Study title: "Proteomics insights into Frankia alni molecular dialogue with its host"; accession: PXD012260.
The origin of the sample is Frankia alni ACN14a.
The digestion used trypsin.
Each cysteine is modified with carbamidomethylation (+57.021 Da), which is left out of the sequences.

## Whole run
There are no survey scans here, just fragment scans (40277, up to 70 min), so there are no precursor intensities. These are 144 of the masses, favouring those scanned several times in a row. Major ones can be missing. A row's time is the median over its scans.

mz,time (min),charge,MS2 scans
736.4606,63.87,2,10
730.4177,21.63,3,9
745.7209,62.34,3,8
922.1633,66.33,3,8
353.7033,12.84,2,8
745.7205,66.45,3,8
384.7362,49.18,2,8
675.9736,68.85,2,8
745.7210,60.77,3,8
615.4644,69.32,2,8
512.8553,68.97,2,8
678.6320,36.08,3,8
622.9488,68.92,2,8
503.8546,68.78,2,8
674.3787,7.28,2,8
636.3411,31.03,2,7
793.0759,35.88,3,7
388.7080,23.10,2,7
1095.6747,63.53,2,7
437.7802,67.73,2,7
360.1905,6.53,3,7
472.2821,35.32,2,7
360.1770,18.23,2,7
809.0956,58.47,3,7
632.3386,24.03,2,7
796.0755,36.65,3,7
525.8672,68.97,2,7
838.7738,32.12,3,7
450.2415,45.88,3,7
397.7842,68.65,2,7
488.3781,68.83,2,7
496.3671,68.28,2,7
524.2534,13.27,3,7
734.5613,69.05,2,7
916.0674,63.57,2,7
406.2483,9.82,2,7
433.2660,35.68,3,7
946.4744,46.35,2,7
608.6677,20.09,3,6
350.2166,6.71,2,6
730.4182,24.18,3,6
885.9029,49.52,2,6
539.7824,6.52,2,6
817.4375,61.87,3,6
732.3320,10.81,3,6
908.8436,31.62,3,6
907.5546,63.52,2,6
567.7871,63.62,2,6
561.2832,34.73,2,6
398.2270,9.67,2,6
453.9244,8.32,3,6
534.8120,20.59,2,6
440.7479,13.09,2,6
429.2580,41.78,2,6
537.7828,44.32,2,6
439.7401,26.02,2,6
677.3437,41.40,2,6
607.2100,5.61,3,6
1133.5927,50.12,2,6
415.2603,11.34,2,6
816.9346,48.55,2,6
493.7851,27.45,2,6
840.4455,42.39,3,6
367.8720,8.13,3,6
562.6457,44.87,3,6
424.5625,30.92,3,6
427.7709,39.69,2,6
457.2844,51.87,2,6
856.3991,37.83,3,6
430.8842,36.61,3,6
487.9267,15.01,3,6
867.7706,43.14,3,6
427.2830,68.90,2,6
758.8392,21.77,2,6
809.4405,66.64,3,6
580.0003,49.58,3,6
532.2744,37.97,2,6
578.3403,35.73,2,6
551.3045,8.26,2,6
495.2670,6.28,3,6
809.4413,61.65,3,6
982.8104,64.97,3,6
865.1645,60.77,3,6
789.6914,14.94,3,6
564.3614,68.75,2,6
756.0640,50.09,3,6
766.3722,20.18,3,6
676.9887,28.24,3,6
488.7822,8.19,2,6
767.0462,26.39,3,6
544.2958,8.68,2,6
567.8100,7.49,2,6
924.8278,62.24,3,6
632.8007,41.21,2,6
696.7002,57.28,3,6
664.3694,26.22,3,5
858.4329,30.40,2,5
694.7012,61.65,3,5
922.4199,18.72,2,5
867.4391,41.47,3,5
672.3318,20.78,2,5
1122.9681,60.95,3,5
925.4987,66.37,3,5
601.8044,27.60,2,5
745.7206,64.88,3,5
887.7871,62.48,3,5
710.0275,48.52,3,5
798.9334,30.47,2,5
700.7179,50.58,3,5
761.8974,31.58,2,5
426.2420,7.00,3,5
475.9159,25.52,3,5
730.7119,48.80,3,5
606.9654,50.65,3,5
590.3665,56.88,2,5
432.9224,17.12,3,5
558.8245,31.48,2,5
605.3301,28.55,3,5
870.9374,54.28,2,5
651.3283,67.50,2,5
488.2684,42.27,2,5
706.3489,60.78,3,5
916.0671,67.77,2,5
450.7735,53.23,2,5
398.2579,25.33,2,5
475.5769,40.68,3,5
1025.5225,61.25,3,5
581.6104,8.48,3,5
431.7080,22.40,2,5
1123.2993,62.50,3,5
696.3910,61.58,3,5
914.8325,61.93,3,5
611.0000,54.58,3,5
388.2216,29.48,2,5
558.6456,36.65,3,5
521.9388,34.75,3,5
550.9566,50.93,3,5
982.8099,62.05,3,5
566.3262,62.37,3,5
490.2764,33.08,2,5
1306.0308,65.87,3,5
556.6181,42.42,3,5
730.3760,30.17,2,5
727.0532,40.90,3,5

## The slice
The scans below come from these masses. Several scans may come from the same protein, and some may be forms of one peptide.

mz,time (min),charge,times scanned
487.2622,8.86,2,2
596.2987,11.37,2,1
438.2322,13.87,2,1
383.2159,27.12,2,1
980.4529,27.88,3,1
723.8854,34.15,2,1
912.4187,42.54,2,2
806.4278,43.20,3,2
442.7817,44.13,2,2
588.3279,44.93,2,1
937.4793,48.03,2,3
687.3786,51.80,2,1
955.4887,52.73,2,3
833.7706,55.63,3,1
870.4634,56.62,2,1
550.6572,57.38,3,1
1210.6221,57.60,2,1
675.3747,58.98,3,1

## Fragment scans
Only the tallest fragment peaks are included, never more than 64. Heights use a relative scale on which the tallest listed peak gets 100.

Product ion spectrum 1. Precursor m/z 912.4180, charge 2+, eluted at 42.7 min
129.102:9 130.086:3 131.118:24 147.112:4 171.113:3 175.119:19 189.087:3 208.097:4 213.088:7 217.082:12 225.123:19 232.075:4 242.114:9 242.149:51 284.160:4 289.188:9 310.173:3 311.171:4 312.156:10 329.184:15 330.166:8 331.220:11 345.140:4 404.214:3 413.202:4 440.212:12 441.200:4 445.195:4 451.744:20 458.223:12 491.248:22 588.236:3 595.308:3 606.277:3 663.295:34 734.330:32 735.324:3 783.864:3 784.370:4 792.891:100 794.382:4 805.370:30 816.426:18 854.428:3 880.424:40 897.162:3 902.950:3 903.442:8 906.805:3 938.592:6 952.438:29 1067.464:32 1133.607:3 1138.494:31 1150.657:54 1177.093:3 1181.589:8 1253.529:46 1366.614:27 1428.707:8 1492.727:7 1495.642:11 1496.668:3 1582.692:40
Call: LQSELDADFAAGDSDAAK 99%
Protein: Leucine-binding protein domain-containing protein (FRAAL3824, Q0RJ46)
Fragment matches: {"y1 +K": 147.112, "y3 +AA": 289.188, "y4 +D": 404.214, "y5 +S": 491.248, "y6 +D": 606.277, "y7 +G": 663.295, "y8 +A": 734.330, "y9 +A": 805.370, "y10 +F": 952.438, "y11 +D": 1067.464, "y12 +A": 1138.494, "y13 +D": 1253.529, "y14 +L": 1366.614, "y15 +E": 1495.642, "y16 +S": 1582.692, "b2 +LQ": 242.149, "b3 +S": 329.184, "b4 +E": 458.223, "y1-18": 129.102, "y1-17": 130.086, "b2-17": 225.123, "b3-18": 311.171, "b3-17": 312.156, "b4-18": 440.212, "b4-17": 441.200, "internal SE-28": 189.087, "internal SE": 217.082, "internal SEL": 330.166, "internal QSE": 345.140, "internal SELD": 445.195}

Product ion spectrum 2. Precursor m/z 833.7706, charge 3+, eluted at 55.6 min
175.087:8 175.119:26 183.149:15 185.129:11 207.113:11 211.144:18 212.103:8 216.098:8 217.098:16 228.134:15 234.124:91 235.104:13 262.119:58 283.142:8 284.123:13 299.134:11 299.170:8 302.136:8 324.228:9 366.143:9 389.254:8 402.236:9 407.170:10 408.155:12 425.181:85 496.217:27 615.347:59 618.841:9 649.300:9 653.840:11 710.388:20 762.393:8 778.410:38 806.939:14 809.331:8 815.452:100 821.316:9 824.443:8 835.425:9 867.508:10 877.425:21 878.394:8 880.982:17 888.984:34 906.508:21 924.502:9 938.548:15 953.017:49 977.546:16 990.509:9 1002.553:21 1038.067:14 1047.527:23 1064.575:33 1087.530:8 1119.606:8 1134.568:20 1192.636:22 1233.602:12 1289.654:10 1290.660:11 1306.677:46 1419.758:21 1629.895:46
Call: NFYAVGAFPLLNQSAKYPELTR 99%
Protein: Leucine-binding protein domain-containing protein (FRAAL3824, Q0RJ46)
Fragment matches: {"y1 +R": 175.119, "y3 +LT": 389.254, "y5 +PE": 615.347, "y6 +Y": 778.410, "y7 +K": 906.508, "y8 +A": 977.546, "y9 +S": 1064.575, "y10 +Q": 1192.636, "y11 +N": 1306.677, "y11^2": 653.840, "y12 +L": 1419.758, "y12^2": 710.388, "y14 +PL": 1629.895, "y14^2": 815.452, "y15^2 +F": 888.984, "y16^2 +A": 924.502, "y17^2 +G": 953.017, "y18^2 +V": 1002.553, "y19^2 +A": 1038.067, "y20^2 +Y": 1119.606, "b2 +NF": 262.119, "b3 +Y": 425.181, "b4 +A": 496.217, "y5-18^2": 299.170, "y14-17^2": 806.939, "b3-18": 407.170, "b3-17": 408.155, "b12-18": 1289.654, "b12-17": 1290.660, "a2": 234.124, "internal PL-28": 183.149, "internal PL": 211.144, "internal QS": 216.098, "internal LN": 228.134, "internal PLL": 324.228}

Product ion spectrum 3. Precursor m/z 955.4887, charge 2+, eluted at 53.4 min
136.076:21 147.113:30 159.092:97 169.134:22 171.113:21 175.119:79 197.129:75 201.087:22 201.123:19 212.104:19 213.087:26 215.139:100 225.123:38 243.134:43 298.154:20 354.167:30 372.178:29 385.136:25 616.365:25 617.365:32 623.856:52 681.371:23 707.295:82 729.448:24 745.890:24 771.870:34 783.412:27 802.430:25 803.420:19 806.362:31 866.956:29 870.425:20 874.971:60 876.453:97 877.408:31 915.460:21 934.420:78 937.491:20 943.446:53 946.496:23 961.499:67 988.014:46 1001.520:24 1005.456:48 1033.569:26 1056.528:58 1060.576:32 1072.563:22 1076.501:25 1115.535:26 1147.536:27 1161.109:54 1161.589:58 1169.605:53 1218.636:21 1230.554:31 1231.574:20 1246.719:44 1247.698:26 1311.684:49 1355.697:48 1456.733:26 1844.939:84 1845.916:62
Call: LGPDATWLLCSHGDVIR 90%
Protein: Phosphatase (FRAAL2854, Q0RLV6)
Fragment matches: {"y1 +R": 175.119, "y7": 783.412, "y8 +C": 943.446, "y9 +L": 1056.528, "y10 +L": 1169.605, "y11 +W": 1355.697, "y12 +T": 1456.733, "y15^2 +PDA": 870.425, "b2 +LG": 171.113, "precursor-18^2": 946.496, "imm. W": 159.092}

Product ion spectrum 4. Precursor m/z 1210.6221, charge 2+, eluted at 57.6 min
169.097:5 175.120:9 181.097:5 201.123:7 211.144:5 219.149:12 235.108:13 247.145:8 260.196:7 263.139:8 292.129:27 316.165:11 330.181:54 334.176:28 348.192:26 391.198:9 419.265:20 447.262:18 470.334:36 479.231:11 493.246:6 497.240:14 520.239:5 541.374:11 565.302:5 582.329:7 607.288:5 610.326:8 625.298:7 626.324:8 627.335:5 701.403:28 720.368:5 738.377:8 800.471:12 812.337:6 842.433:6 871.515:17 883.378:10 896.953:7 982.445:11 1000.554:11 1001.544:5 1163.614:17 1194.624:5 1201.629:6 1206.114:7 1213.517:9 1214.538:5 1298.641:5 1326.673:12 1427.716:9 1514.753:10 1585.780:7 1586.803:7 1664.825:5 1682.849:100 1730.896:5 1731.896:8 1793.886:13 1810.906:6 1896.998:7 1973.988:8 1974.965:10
Call: ISFVYQPASTYYEAVCAPLLK 90%
Protein: Leucine-binding protein domain-containing protein (FRAAL3824, Q0RJ46)
Fragment matches: {"y2 +LK": 260.196, "y4 +PL": 470.334, "y5 +A": 541.374, "y6 +C": 701.403, "y7 +V": 800.471, "y8 +A": 871.515, "y9 +E": 1000.554, "y10 +Y": 1163.614, "y11 +Y": 1326.673, "y12 +T": 1427.716, "y13 +S": 1514.753, "y14 +A": 1585.780, "y15 +P": 1682.849, "y16 +Q": 1810.906, "y17 +Y": 1973.988, "b2 +IS": 201.123, "b3 +F": 348.192, "b4 +V": 447.262, "b5 +Y": 610.326, "b6 +Q": 738.377, "y15-18": 1664.825, "y16-17": 1793.886, "y16-18^2": 896.953, "b3-18": 330.181, "b6-18": 720.368, "a4": 419.265, "a5": 582.329, "precursor-18^2": 1201.629, "internal PA": 169.097, "internal PL": 211.144, "internal FV-28": 219.149, "internal SF": 235.108, "internal FV": 247.145, "internal VY": 263.139, "internal YQ": 292.129, "internal SFV-18": 316.165, "internal SFV": 334.176, "internal VYQ": 391.198, "internal SFVY": 497.240, "internal PASTY": 520.239}

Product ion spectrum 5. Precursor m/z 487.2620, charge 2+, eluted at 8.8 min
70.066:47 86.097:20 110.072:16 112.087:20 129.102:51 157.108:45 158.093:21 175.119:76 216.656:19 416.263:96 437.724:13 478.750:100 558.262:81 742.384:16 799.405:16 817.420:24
Call: RQASDLAGR 99%
Protein: Phosphatase (FRAAL2854, Q0RLV6)
Fragment matches: {"y1 +R": 175.119, "y4 +LAG": 416.263, "y8": 817.420, "b5": 558.262, "b7 +LA": 742.384, "b8 +G": 799.405, "y1-18": 157.108, "y1-17": 158.093, "precursor-17^2": 478.750, "imm. L/I": 86.097, "imm. R-17": 112.087}

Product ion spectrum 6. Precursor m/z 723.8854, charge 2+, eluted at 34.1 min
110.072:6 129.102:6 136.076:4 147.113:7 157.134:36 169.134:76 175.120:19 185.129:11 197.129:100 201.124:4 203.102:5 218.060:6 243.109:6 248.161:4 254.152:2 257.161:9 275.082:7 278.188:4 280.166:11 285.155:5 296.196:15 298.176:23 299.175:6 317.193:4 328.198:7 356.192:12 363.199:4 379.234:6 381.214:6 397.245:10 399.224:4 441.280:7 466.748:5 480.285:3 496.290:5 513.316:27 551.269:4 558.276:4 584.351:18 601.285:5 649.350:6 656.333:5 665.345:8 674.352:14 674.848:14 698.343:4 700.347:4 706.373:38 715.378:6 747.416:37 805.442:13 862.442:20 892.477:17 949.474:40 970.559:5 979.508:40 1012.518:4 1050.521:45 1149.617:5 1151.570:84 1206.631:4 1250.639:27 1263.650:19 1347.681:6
Call: VPVTTSDYAPVAAR 99%
Protein: Leucine-binding protein domain-containing protein (FRAAL3824, Q0RJ46)
Fragment matches: {"y1 +R": 175.120, "y3 +AA": 317.193, "y5 +PV": 513.316, "y6 +A": 584.351, "y7 +Y": 747.416, "y8 +D": 862.442, "y9 +S": 949.474, "y10 +T": 1050.521, "y11 +T": 1151.570, "y12 +V": 1250.639, "y13 +P": 1347.681, "y13^2": 674.352, "b2 +VP": 197.129, "b3 +V": 296.196, "b4 +T": 397.245, "b7 +TSD": 700.347, "y5-17": 496.290, "y13-18^2": 665.345, "b3-18": 278.188, "b4-18": 379.234, "b5-18": 480.285, "a2": 169.134, "internal VT": 201.124, "internal TT": 203.102, "internal PVT-18": 280.166, "internal PVT": 298.176, "internal PVTT": 399.224, "internal PVTTSD": 601.285, "imm. Y": 136.076, "y13^2 13C": 674.848}

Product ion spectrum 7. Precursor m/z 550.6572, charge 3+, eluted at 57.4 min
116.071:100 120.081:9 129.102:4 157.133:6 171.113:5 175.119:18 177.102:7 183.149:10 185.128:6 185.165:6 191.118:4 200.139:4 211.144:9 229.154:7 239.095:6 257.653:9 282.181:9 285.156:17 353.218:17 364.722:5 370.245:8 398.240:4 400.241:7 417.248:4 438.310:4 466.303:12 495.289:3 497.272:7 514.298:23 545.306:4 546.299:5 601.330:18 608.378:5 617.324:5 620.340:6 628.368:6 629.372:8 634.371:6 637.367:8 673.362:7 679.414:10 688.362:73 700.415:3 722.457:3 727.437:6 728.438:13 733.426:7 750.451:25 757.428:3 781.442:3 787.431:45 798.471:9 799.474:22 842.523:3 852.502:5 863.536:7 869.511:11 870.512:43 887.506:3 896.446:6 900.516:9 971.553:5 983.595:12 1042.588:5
Call: LGNIPLAAIVSSPLER 99%
Protein: Phosphatase (FRAAL2854, Q0RLV6)
Fragment matches: {"y1 +R": 175.119, "y3 +LE": 417.248, "y4 +P": 514.298, "y4^2": 257.653, "y5 +S": 601.330, "y6 +S": 688.362, "y7 +V": 787.431, "y8 +I": 900.516, "y9 +A": 971.553, "y10 +A": 1042.588, "b2 +LG": 171.113, "b3 +N": 285.156, "b4 +I": 398.240, "b5 +P": 495.289, "b6 +L": 608.378, "b7 +A": 679.414, "b8 +A": 750.451, "b9 +I": 863.536, "y4-17": 497.272, "b8-17": 733.426, "a4": 370.245, "a8": 722.457, "internal LA-28": 157.133, "internal IP-28": 183.149, "internal LA": 185.128, "internal IP": 211.144, "internal PLA": 282.181, "internal PLAA": 353.218, "internal PLAAI": 466.303}
Looks chimeric with: KSLADIVAALP/2 at m/z 549.33, with y1 116.071, y2 229.154, b6 628.368, b7 727.437, b8 798.471, b9 869.511

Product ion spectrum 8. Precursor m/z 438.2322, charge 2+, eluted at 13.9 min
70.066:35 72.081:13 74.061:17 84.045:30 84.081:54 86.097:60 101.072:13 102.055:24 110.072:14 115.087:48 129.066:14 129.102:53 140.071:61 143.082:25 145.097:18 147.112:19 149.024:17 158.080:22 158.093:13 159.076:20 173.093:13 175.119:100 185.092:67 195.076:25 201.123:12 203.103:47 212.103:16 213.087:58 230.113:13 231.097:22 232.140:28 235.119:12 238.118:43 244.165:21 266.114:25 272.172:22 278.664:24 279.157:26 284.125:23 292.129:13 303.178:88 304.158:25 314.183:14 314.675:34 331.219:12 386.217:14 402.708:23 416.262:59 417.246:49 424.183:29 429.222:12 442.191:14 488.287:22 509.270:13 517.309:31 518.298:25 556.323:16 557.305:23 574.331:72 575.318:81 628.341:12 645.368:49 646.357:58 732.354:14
Call: ETAGTIAGR 99%
Protein: Phosphatase (FRAAL2854, Q0RLV6)
Fragment matches: {"y1 +R": 175.119, "y2 +G": 232.140, "y3 +A": 303.178, "y4 +I": 416.262, "y5 +T": 517.309, "y6 +G": 574.331, "y7 +A": 645.368, "b2 +ET": 231.097, "y1-17": 158.093, "y6-18": 556.323, "y6-17": 557.305, "y6-18^2": 278.664, "y6-17^2": 279.157, "y7-17": 628.341, "y7-18^2": 314.183, "y7-17^2": 314.675, "b2-18": 213.087, "b3-18": 284.125, "b5-18": 442.191, "a1": 102.055, "a2": 203.103, "internal AG-28": 101.072, "internal AG": 129.066, "internal TA-28": 145.097, "internal GT": 159.076, "internal TA": 173.093, "internal TAG-18": 212.103, "internal TAG": 230.113, "imm. T": 74.061, "imm. E-18": 84.045, "imm. L/I": 86.097}

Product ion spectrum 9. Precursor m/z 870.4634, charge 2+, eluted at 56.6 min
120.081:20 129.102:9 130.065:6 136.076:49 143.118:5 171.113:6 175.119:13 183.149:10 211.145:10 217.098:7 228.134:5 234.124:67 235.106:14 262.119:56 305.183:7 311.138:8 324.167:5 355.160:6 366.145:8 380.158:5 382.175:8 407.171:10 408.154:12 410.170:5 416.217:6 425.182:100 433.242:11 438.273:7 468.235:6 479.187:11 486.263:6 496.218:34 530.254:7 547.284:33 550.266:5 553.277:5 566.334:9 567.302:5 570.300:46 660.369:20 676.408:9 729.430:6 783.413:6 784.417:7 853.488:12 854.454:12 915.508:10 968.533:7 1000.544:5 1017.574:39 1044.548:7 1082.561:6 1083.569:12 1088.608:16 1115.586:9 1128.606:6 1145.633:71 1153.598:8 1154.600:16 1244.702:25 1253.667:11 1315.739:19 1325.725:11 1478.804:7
Against scan 2, the neutral mass is about 759.38 Da lighter. Recurring here: scan 2's b2, b3 and b4. Moved by the same mass: scan 2's y12 to 660.369 (y6 here).
Call: NFYAVGAFPLLNQSAK 99%
Protein: Leucine-binding protein domain-containing protein (FRAAL3824, Q0RJ46)
Fragment matches: {"y3 +SAK": 305.183, "y4 +Q": 433.242, "y5 +N": 547.284, "y6 +L": 660.369, "y9 +FPL": 1017.574, "y10 +A": 1088.608, "y11 +G": 1145.633, "y12 +V": 1244.702, "y13 +A": 1315.739, "y14 +Y": 1478.804, "b2 +NF": 262.119, "b3 +Y": 425.182, "b4 +A": 496.218, "y1-18": 129.102, "y4-17": 416.217, "y5-17": 530.254, "y9-17": 1000.544, "y11-17": 1128.606, "b3-18": 407.171, "b3-17": 408.154, "a2": 234.124, "internal AV-28": 143.118, "internal AV": 171.113, "internal PL-28": 183.149, "internal PL": 211.145, "internal LN": 228.134, "internal YA": 235.106, "internal FY": 311.138, "internal FYA": 382.175, "internal PLLN": 438.273, "internal PLLNQ": 566.334, "imm. F": 120.081, "imm. Y": 136.076}
Looks chimeric with: AADAKPEQSAGEEPLAEWEQALLR/3 at m/z 870.43, with y1 175.119, y6 729.430, y7 915.508, y8 1044.548, y9 1115.586, y11 1325.725

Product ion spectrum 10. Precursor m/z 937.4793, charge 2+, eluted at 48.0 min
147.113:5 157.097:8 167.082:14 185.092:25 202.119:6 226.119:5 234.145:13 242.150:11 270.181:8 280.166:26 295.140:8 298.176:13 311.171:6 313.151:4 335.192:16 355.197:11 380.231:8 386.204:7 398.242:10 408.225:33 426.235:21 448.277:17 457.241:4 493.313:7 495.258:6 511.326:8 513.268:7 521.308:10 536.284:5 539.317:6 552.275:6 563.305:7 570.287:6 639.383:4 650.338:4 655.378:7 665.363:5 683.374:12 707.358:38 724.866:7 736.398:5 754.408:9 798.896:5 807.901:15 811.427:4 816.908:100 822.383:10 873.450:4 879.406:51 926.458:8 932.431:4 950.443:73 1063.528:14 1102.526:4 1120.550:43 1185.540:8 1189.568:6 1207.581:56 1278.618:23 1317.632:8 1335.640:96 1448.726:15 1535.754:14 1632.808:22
Call: AGIPSIGASGIAGDGSDLTSK 99%
Protein: Leucine-binding protein domain-containing protein (FRAAL3824, Q0RJ46)
Fragment matches: {"y1 +K": 147.113, "y2 +S": 234.145, "y3 +T": 335.192, "y4 +L": 448.277, "y5 +D": 563.305, "y6 +S": 650.338, "y7 +G": 707.358, "y8 +D": 822.383, "y9 +G": 879.406, "y10 +A": 950.443, "y11 +I": 1063.528, "y12 +G": 1120.550, "y13 +S": 1207.581, "y14 +A": 1278.618, "y15 +G": 1335.640, "y16 +I": 1448.726, "y16^2": 724.866, "y17 +S": 1535.754, "y18 +P": 1632.808, "y18^2": 816.908, "y19^2 +I": 873.450, "b3 +AGI": 242.150, "b5 +PS": 426.235, "b6 +I": 539.317, "b9 +GAS": 754.408, "b10 +G": 811.427, "y10-18": 932.431, "y13-18": 1189.568, "y15-18": 1317.632, "y18-18^2": 807.901, "b5-18": 408.225, "b6-18": 521.308, "b9-18": 736.398, "a5": 398.242, "a6": 511.326, "internal PS-28": 157.097, "internal PS-18": 167.082, "internal PS": 185.092, "internal IPS-18": 280.166, "internal IPS": 298.176, "internal GIPS": 355.197, "internal PSIGAS": 513.268}

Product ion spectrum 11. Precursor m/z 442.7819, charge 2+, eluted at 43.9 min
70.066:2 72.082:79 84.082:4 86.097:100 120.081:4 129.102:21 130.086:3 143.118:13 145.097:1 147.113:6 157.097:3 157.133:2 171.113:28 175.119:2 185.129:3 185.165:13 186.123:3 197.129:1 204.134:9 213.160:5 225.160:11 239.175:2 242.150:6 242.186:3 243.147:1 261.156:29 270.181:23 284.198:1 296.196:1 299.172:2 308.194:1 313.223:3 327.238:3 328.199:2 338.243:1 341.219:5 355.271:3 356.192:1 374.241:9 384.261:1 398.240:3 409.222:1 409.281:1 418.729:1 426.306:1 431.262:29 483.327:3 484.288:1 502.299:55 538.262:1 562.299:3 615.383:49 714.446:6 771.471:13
Call: LGVLAGLGGK 99%
Protein: Leucine-binding protein domain-containing protein (FRAAL3824, Q0RJ46)
Fragment matches: {"y1 +K": 147.113, "y2 +G": 204.134, "y3 +G": 261.156, "y4 +L": 374.241, "y5 +G": 431.262, "y6 +A": 502.299, "y7 +L": 615.383, "y7^2": 308.194, "y8 +V": 714.446, "y9 +G": 771.471, "b2 +LG": 171.113, "b3 +V": 270.181, "y1-18": 129.102, "y1-17": 130.086, "y2-18": 186.123, "y3-18": 243.147, "a2": 143.118, "a3": 242.186, "internal GV": 157.097, "internal LA-28": 157.133, "internal LA": 185.129, "internal VL-28": 185.165, "internal VL": 213.160, "internal LAG": 242.150, "internal VLA": 284.198, "internal AGLG": 299.172, "internal GVLA": 341.219, "imm. V": 72.082, "imm. K-17": 84.082, "imm. L/I": 86.097}

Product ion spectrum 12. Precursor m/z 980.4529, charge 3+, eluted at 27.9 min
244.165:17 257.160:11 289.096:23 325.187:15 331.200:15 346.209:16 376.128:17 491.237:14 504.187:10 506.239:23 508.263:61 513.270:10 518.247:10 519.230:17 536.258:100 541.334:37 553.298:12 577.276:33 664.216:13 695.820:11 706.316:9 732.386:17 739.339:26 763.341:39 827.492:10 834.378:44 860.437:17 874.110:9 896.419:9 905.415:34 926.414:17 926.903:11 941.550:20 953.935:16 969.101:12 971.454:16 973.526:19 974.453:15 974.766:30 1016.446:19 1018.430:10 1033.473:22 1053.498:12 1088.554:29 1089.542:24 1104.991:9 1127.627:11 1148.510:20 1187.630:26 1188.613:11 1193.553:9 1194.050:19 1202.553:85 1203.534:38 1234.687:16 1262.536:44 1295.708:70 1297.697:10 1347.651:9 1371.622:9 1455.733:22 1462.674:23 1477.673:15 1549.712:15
Call: GGINGHPVQIDVCDSKNDQAAGEACAQK 99%
Protein: Leucine-binding protein domain-containing protein (FRAAL3824, Q0RJ46)
Fragment matches: {"y3 +AQK": 346.209, "y4 +C": 506.239, "y5 +A": 577.276, "y6 +E": 706.316, "y7 +G": 763.341, "y8 +A": 834.378, "y9 +A": 905.415, "y10 +Q": 1033.473, "y11 +D": 1148.510, "y12 +N": 1262.536, "y13^2 +K": 695.820, "y14 +S": 1477.673, "y14^2": 739.339, "y17^2 +VCD": 926.414, "y22^2": 1202.553, "b6": 536.258, "b8 +PV": 732.386, "b9 +Q": 860.437, "b10 +I": 973.526, "b11 +D": 1088.554, "b12 +V": 1187.630, "b13 +C": 1347.651, "b14 +D": 1462.674, "b15 +S": 1549.712, "b17^2 +KN": 896.419, "b18^2 +D": 953.935, "b20^2 +QA": 1053.498, "y2-18": 257.160, "y10-17": 1016.446, "y22-18^2": 1193.553, "y22-17^2": 1194.050, "b6-18": 518.247, "b6-17": 519.230, "a6": 508.263, "precursor-18^3": 974.453, "precursor-17^3": 974.766, "internal PVQ": 325.187, "internal PVQID": 553.298}

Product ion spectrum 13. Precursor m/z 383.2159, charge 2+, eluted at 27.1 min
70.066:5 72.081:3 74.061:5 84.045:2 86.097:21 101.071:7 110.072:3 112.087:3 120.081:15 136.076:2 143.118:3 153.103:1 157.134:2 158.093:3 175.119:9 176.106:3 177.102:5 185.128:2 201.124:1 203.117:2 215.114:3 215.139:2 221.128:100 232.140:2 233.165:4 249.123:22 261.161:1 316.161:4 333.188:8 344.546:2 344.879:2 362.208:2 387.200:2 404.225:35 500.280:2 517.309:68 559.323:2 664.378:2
Call: TFLATGR 99%
Protein: Leucine-binding protein domain-containing protein (FRAAL3824, Q0RJ46)
Fragment matches: {"y1 +R": 175.119, "y2 +G": 232.140, "y3 +T": 333.188, "y4 +A": 404.225, "y5 +L": 517.309, "y6 +F": 664.378, "b2 +TF": 249.123, "b3 +L": 362.208, "y1-17": 158.093, "y2-17": 215.114, "y3-17": 316.161, "y4-17": 387.200, "y5-17": 500.280, "a1": 74.061, "a2": 221.128, "internal LA-28": 157.134, "internal LA": 185.128, "internal FL-28": 233.165, "internal FL": 261.161, "imm. L/I": 86.097, "imm. R-17": 112.087, "imm. F": 120.081}

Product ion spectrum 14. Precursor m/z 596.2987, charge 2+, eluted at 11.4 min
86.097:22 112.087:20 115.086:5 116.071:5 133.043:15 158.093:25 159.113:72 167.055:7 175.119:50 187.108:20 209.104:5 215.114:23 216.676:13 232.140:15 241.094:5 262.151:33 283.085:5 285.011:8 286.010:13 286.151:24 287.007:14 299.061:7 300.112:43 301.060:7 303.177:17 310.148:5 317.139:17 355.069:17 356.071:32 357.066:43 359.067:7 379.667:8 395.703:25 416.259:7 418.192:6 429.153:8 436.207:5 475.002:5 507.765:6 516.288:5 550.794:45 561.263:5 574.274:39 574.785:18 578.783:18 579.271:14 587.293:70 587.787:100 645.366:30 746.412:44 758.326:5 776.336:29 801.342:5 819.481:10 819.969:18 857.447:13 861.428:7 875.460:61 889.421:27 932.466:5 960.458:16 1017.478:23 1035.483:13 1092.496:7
Compared with scan 8, the neutral mass is about 316.13 Da heavier. Recurring here: scan 8's y1, y2, y3, y4 and y7.
Call: CRETAGTIAGR 99%
Protein: Phosphatase (FRAAL2854, Q0RLV6)
Fragment matches: {"y1 +R": 175.119, "y2 +G": 232.140, "y3 +A": 303.177, "y4 +I": 416.259, "y7 +AGT": 645.366, "y8 +T": 746.412, "y9 +E": 875.460, "y10^2 +R": 516.288, "b2 +CR": 317.139, "b7": 776.336, "b8 +I": 889.421, "b9 +A": 960.458, "b10 +G": 1017.478, "y1-17": 158.093, "y2-17": 215.114, "y3-17": 286.151, "y9-18": 857.447, "y10-17^2": 507.765, "b2-17": 300.112, "b3-17": 429.153, "b7-18": 758.326, "b7-18^2": 379.667, "b8-18^2": 436.207, "a1": 133.043, "a3": 418.192, "a8": 861.428, "a9": 932.466, "precursor-18^2": 587.293, "precursor-17^2": 587.787, "imm. L/I": 86.097, "imm. R-17": 112.087}

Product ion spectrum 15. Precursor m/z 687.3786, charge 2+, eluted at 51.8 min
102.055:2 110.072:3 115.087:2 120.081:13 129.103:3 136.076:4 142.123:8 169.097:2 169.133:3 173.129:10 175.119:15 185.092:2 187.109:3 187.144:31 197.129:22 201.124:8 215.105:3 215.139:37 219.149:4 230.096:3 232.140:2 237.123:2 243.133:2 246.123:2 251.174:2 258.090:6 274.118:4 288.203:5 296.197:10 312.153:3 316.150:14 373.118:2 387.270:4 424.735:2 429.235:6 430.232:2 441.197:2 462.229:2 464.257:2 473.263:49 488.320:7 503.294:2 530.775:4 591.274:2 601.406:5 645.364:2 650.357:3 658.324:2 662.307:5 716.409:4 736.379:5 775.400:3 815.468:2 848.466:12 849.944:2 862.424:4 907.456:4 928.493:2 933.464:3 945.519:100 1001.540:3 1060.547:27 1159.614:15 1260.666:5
Call: ITVDPCSLTVIR 99%
Protein: Phosphatase (FRAAL2854, Q0RLV6)
Fragment matches: {"y1 +R": 175.119, "y2 +I": 288.203, "y3 +V": 387.270, "y4 +T": 488.320, "y5 +L": 601.406, "y7 +CS": 848.466, "y7^2": 424.735, "y8 +P": 945.519, "y8^2": 473.263, "y9 +D": 1060.547, "y9^2": 530.775, "y10 +V": 1159.614, "y11 +T": 1260.666, "b2 +IT": 215.139, "b4 +VD": 429.235, "y8-17": 928.493, "y8-18^2": 464.257, "b2-18": 197.129, "b3-18": 296.197, "a2": 187.144, "internal TV-28": 173.129, "internal VD-28": 187.109, "internal TV": 201.124, "internal VD": 215.105, "internal PC-28": 230.096, "internal PC": 258.090, "internal VDP": 312.153, "internal TVD": 316.150, "internal DPC": 373.118, "internal PCSLTV": 658.324}

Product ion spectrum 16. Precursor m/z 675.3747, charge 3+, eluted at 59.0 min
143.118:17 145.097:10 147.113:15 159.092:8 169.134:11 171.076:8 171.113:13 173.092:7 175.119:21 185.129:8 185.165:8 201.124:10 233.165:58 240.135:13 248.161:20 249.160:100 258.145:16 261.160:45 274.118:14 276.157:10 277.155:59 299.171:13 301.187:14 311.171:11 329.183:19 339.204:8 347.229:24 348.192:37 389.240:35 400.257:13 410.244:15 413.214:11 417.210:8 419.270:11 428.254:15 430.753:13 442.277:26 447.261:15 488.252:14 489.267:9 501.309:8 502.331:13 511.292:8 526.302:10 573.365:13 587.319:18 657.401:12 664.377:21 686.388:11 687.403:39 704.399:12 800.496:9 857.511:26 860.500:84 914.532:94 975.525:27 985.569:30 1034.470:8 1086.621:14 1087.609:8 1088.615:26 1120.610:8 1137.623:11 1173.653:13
Call: YLAVVSAFSTAGGINAILEK 99%
Protein: Leucine-binding protein domain-containing protein (FRAAL3824, Q0RJ46)
Fragment matches: {"y1 +K": 147.113, "y2 +E": 276.157, "y3 +L": 389.240, "y4 +I": 502.331, "y5 +A": 573.365, "y6 +N": 687.403, "y7 +I": 800.496, "y8 +G": 857.511, "y9 +G": 914.532, "y10 +A": 985.569, "y11 +T": 1086.621, "y12 +S": 1173.653, "b2 +YL": 277.155, "b3 +A": 348.192, "b4 +V": 447.261, "b7 +VSA": 704.399, "y2-18": 258.145, "b7-18": 686.388, "a2": 249.160, "internal AV-28": 143.118, "internal TA-28": 145.097, "internal AV": 171.113, "internal TA": 173.092, "internal LA": 185.129, "internal INA": 299.171}

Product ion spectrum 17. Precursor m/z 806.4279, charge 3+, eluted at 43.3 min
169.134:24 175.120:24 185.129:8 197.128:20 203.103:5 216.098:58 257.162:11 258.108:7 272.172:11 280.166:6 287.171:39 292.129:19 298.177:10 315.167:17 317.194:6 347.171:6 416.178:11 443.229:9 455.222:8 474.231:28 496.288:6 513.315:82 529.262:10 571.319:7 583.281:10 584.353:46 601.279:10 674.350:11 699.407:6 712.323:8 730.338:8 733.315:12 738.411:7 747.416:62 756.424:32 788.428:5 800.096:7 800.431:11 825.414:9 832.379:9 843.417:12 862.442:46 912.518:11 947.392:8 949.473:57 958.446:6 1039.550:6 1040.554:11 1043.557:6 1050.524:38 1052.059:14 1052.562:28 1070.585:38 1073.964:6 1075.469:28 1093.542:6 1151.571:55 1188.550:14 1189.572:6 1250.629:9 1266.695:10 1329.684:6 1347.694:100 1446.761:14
Relative to scan 6, the neutral mass is about 970.51 Da heavier. The peaks in common include scan 6's y7, y8, y9, y10, y11, y12, y13 and y13^2. Shifted by that mass: scan 6's b3 to 1266.695 (b13 here).
Call: SAGVGTQEIKVPVTTSDYAPVAAR 99%
Protein: Leucine-binding protein domain-containing protein (FRAAL3824, Q0RJ46)
Fragment matches: {"y1 +R": 175.120, "y3 +AA": 317.194, "y5 +PV": 513.315, "y5^2": 257.162, "y6 +A": 584.353, "y7 +Y": 747.416, "y8 +D": 862.442, "y9 +S": 949.473, "y10 +T": 1050.524, "y11 +T": 1151.571, "y12 +V": 1250.629, "y13 +P": 1347.694, "y13^2": 674.350, "y14 +V": 1446.761, "y20^2": 1052.059, "b3 +SAG": 216.098, "b4 +V": 315.167, "b8": 730.338, "b9 +I": 843.417, "b11 +KV": 1070.585, "b13 +PV": 1266.695, "y5-17": 496.288, "y13-18": 1329.684, "b6-18": 455.222, "b7-18": 583.281, "b8-18": 712.323, "b9-18": 825.414, "a4": 287.171, "precursor-18^3": 800.431, "internal VP-28": 169.134, "internal VP": 197.128, "internal TT": 203.103, "internal QE": 258.108, "internal PVT-18": 280.166, "internal PVT": 298.177, "internal GTQE": 416.178, "internal PVTTSD": 601.279, "y20^2 13C": 1052.562}

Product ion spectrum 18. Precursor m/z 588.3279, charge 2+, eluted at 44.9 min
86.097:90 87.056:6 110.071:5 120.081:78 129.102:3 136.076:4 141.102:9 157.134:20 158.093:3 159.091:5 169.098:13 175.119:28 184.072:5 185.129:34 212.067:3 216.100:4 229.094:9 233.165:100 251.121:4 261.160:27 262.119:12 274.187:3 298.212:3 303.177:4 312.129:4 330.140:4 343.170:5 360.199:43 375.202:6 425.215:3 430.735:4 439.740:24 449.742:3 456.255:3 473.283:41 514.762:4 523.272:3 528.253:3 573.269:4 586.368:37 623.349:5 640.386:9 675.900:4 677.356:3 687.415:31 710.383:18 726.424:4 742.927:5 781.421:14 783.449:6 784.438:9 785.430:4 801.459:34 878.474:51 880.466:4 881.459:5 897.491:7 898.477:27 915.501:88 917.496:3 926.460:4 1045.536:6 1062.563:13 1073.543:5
Call: LFNNTLLGQR 99%
Protein: Leucine-binding protein domain-containing protein (FRAAL3824, Q0RJ46)
Fragment matches: {"y1 +R": 175.119, "y2 +Q": 303.177, "y3 +G": 360.199, "y4 +L": 473.283, "y5 +L": 586.368, "y6 +T": 687.415, "y7 +N": 801.459, "y8 +N": 915.501, "y9 +F": 1062.563, "b2 +LF": 261.160, "b3 +N": 375.202, "y1-17": 158.093, "y3-17": 343.170, "y4-17": 456.255, "y7-18": 783.449, "y7-17": 784.438, "y8-18": 897.491, "y8-17": 898.477, "y8-17^2": 449.742, "y9-17": 1045.536, "y9-17^2": 523.272, "b5-17": 573.269, "a2": 233.165, "internal NT": 216.100, "internal NN": 229.094, "internal FN": 262.119, "internal NNT-18": 312.129, "internal NNT": 330.140, "imm. L/I": 86.097, "imm. N": 87.056, "imm. F": 120.081}
Looks chimeric with: ALLPASSYVVR/2 at m/z 588.34, with b2 185.129, y2 274.187, b3 298.212, y5 623.349, y6 710.383, y7 781.421, y8 878.474

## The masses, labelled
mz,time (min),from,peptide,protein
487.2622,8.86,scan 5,RQASDLAGR,Phosphatase (Q0RLV6)
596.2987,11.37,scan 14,CRETAGTIAGR,Phosphatase (Q0RLV6)
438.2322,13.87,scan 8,ETAGTIAGR,Phosphatase (Q0RLV6)
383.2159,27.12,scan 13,TFLATGR,Leucine-binding protein domain-containing protein (Q0RJ46)
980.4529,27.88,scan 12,GGINGHPVQIDVCDSKNDQAAGEACAQK,Leucine-binding protein domain-containing protein (Q0RJ46)
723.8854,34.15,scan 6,VPVTTSDYAPVAAR,Leucine-binding protein domain-containing protein (Q0RJ46)
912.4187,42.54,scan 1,LQSELDADFAAGDSDAAK,Leucine-binding protein domain-containing protein (Q0RJ46)
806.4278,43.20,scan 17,SAGVGTQEIKVPVTTSDYAPVAAR,Leucine-binding protein domain-containing protein (Q0RJ46)
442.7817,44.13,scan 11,LGVLAGLGGK,Leucine-binding protein domain-containing protein (Q0RJ46)
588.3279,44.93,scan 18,LFNNTLLGQR,Leucine-binding protein domain-containing protein (Q0RJ46)
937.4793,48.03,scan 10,AGIPSIGASGIAGDGSDLTSK,Leucine-binding protein domain-containing protein (Q0RJ46)
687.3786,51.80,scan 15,ITVDPCSLTVIR,Phosphatase (Q0RLV6)
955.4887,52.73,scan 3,LGPDATWLLCSHGDVIR,Phosphatase (Q0RLV6)
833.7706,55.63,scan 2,NFYAVGAFPLLNQSAKYPELTR,Leucine-binding protein domain-containing protein (Q0RJ46)
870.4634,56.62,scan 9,NFYAVGAFPLLNQSAK,Leucine-binding protein domain-containing protein (Q0RJ46)
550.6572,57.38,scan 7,LGNIPLAAIVSSPLER,Phosphatase (Q0RLV6)
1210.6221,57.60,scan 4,ISFVYQPASTYYEAVCAPLLK,Leucine-binding protein domain-containing protein (Q0RJ46)
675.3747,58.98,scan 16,YLAVVSAFSTAGGINAILEK,Leucine-binding protein domain-containing protein (Q0RJ46)

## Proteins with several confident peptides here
- Scans 1, 2, 4, 6, 9, 10, 11, 12, 13, 16, 17 and 18: 12 peptides of Leucine-binding protein domain-containing protein (FRAAL3824, Q0RJ46). These scans cover residues 28-55, 61-122, 143-176, 228-267, 333-342 and 349-355 of its 368 residues.
- Scans 3, 5, 7, 8, 14 and 15: 6 peptides of Phosphatase (FRAAL2854, Q0RLV6). These scans cover residues 34-69, 149-165 and 182-193 of its 274 residues.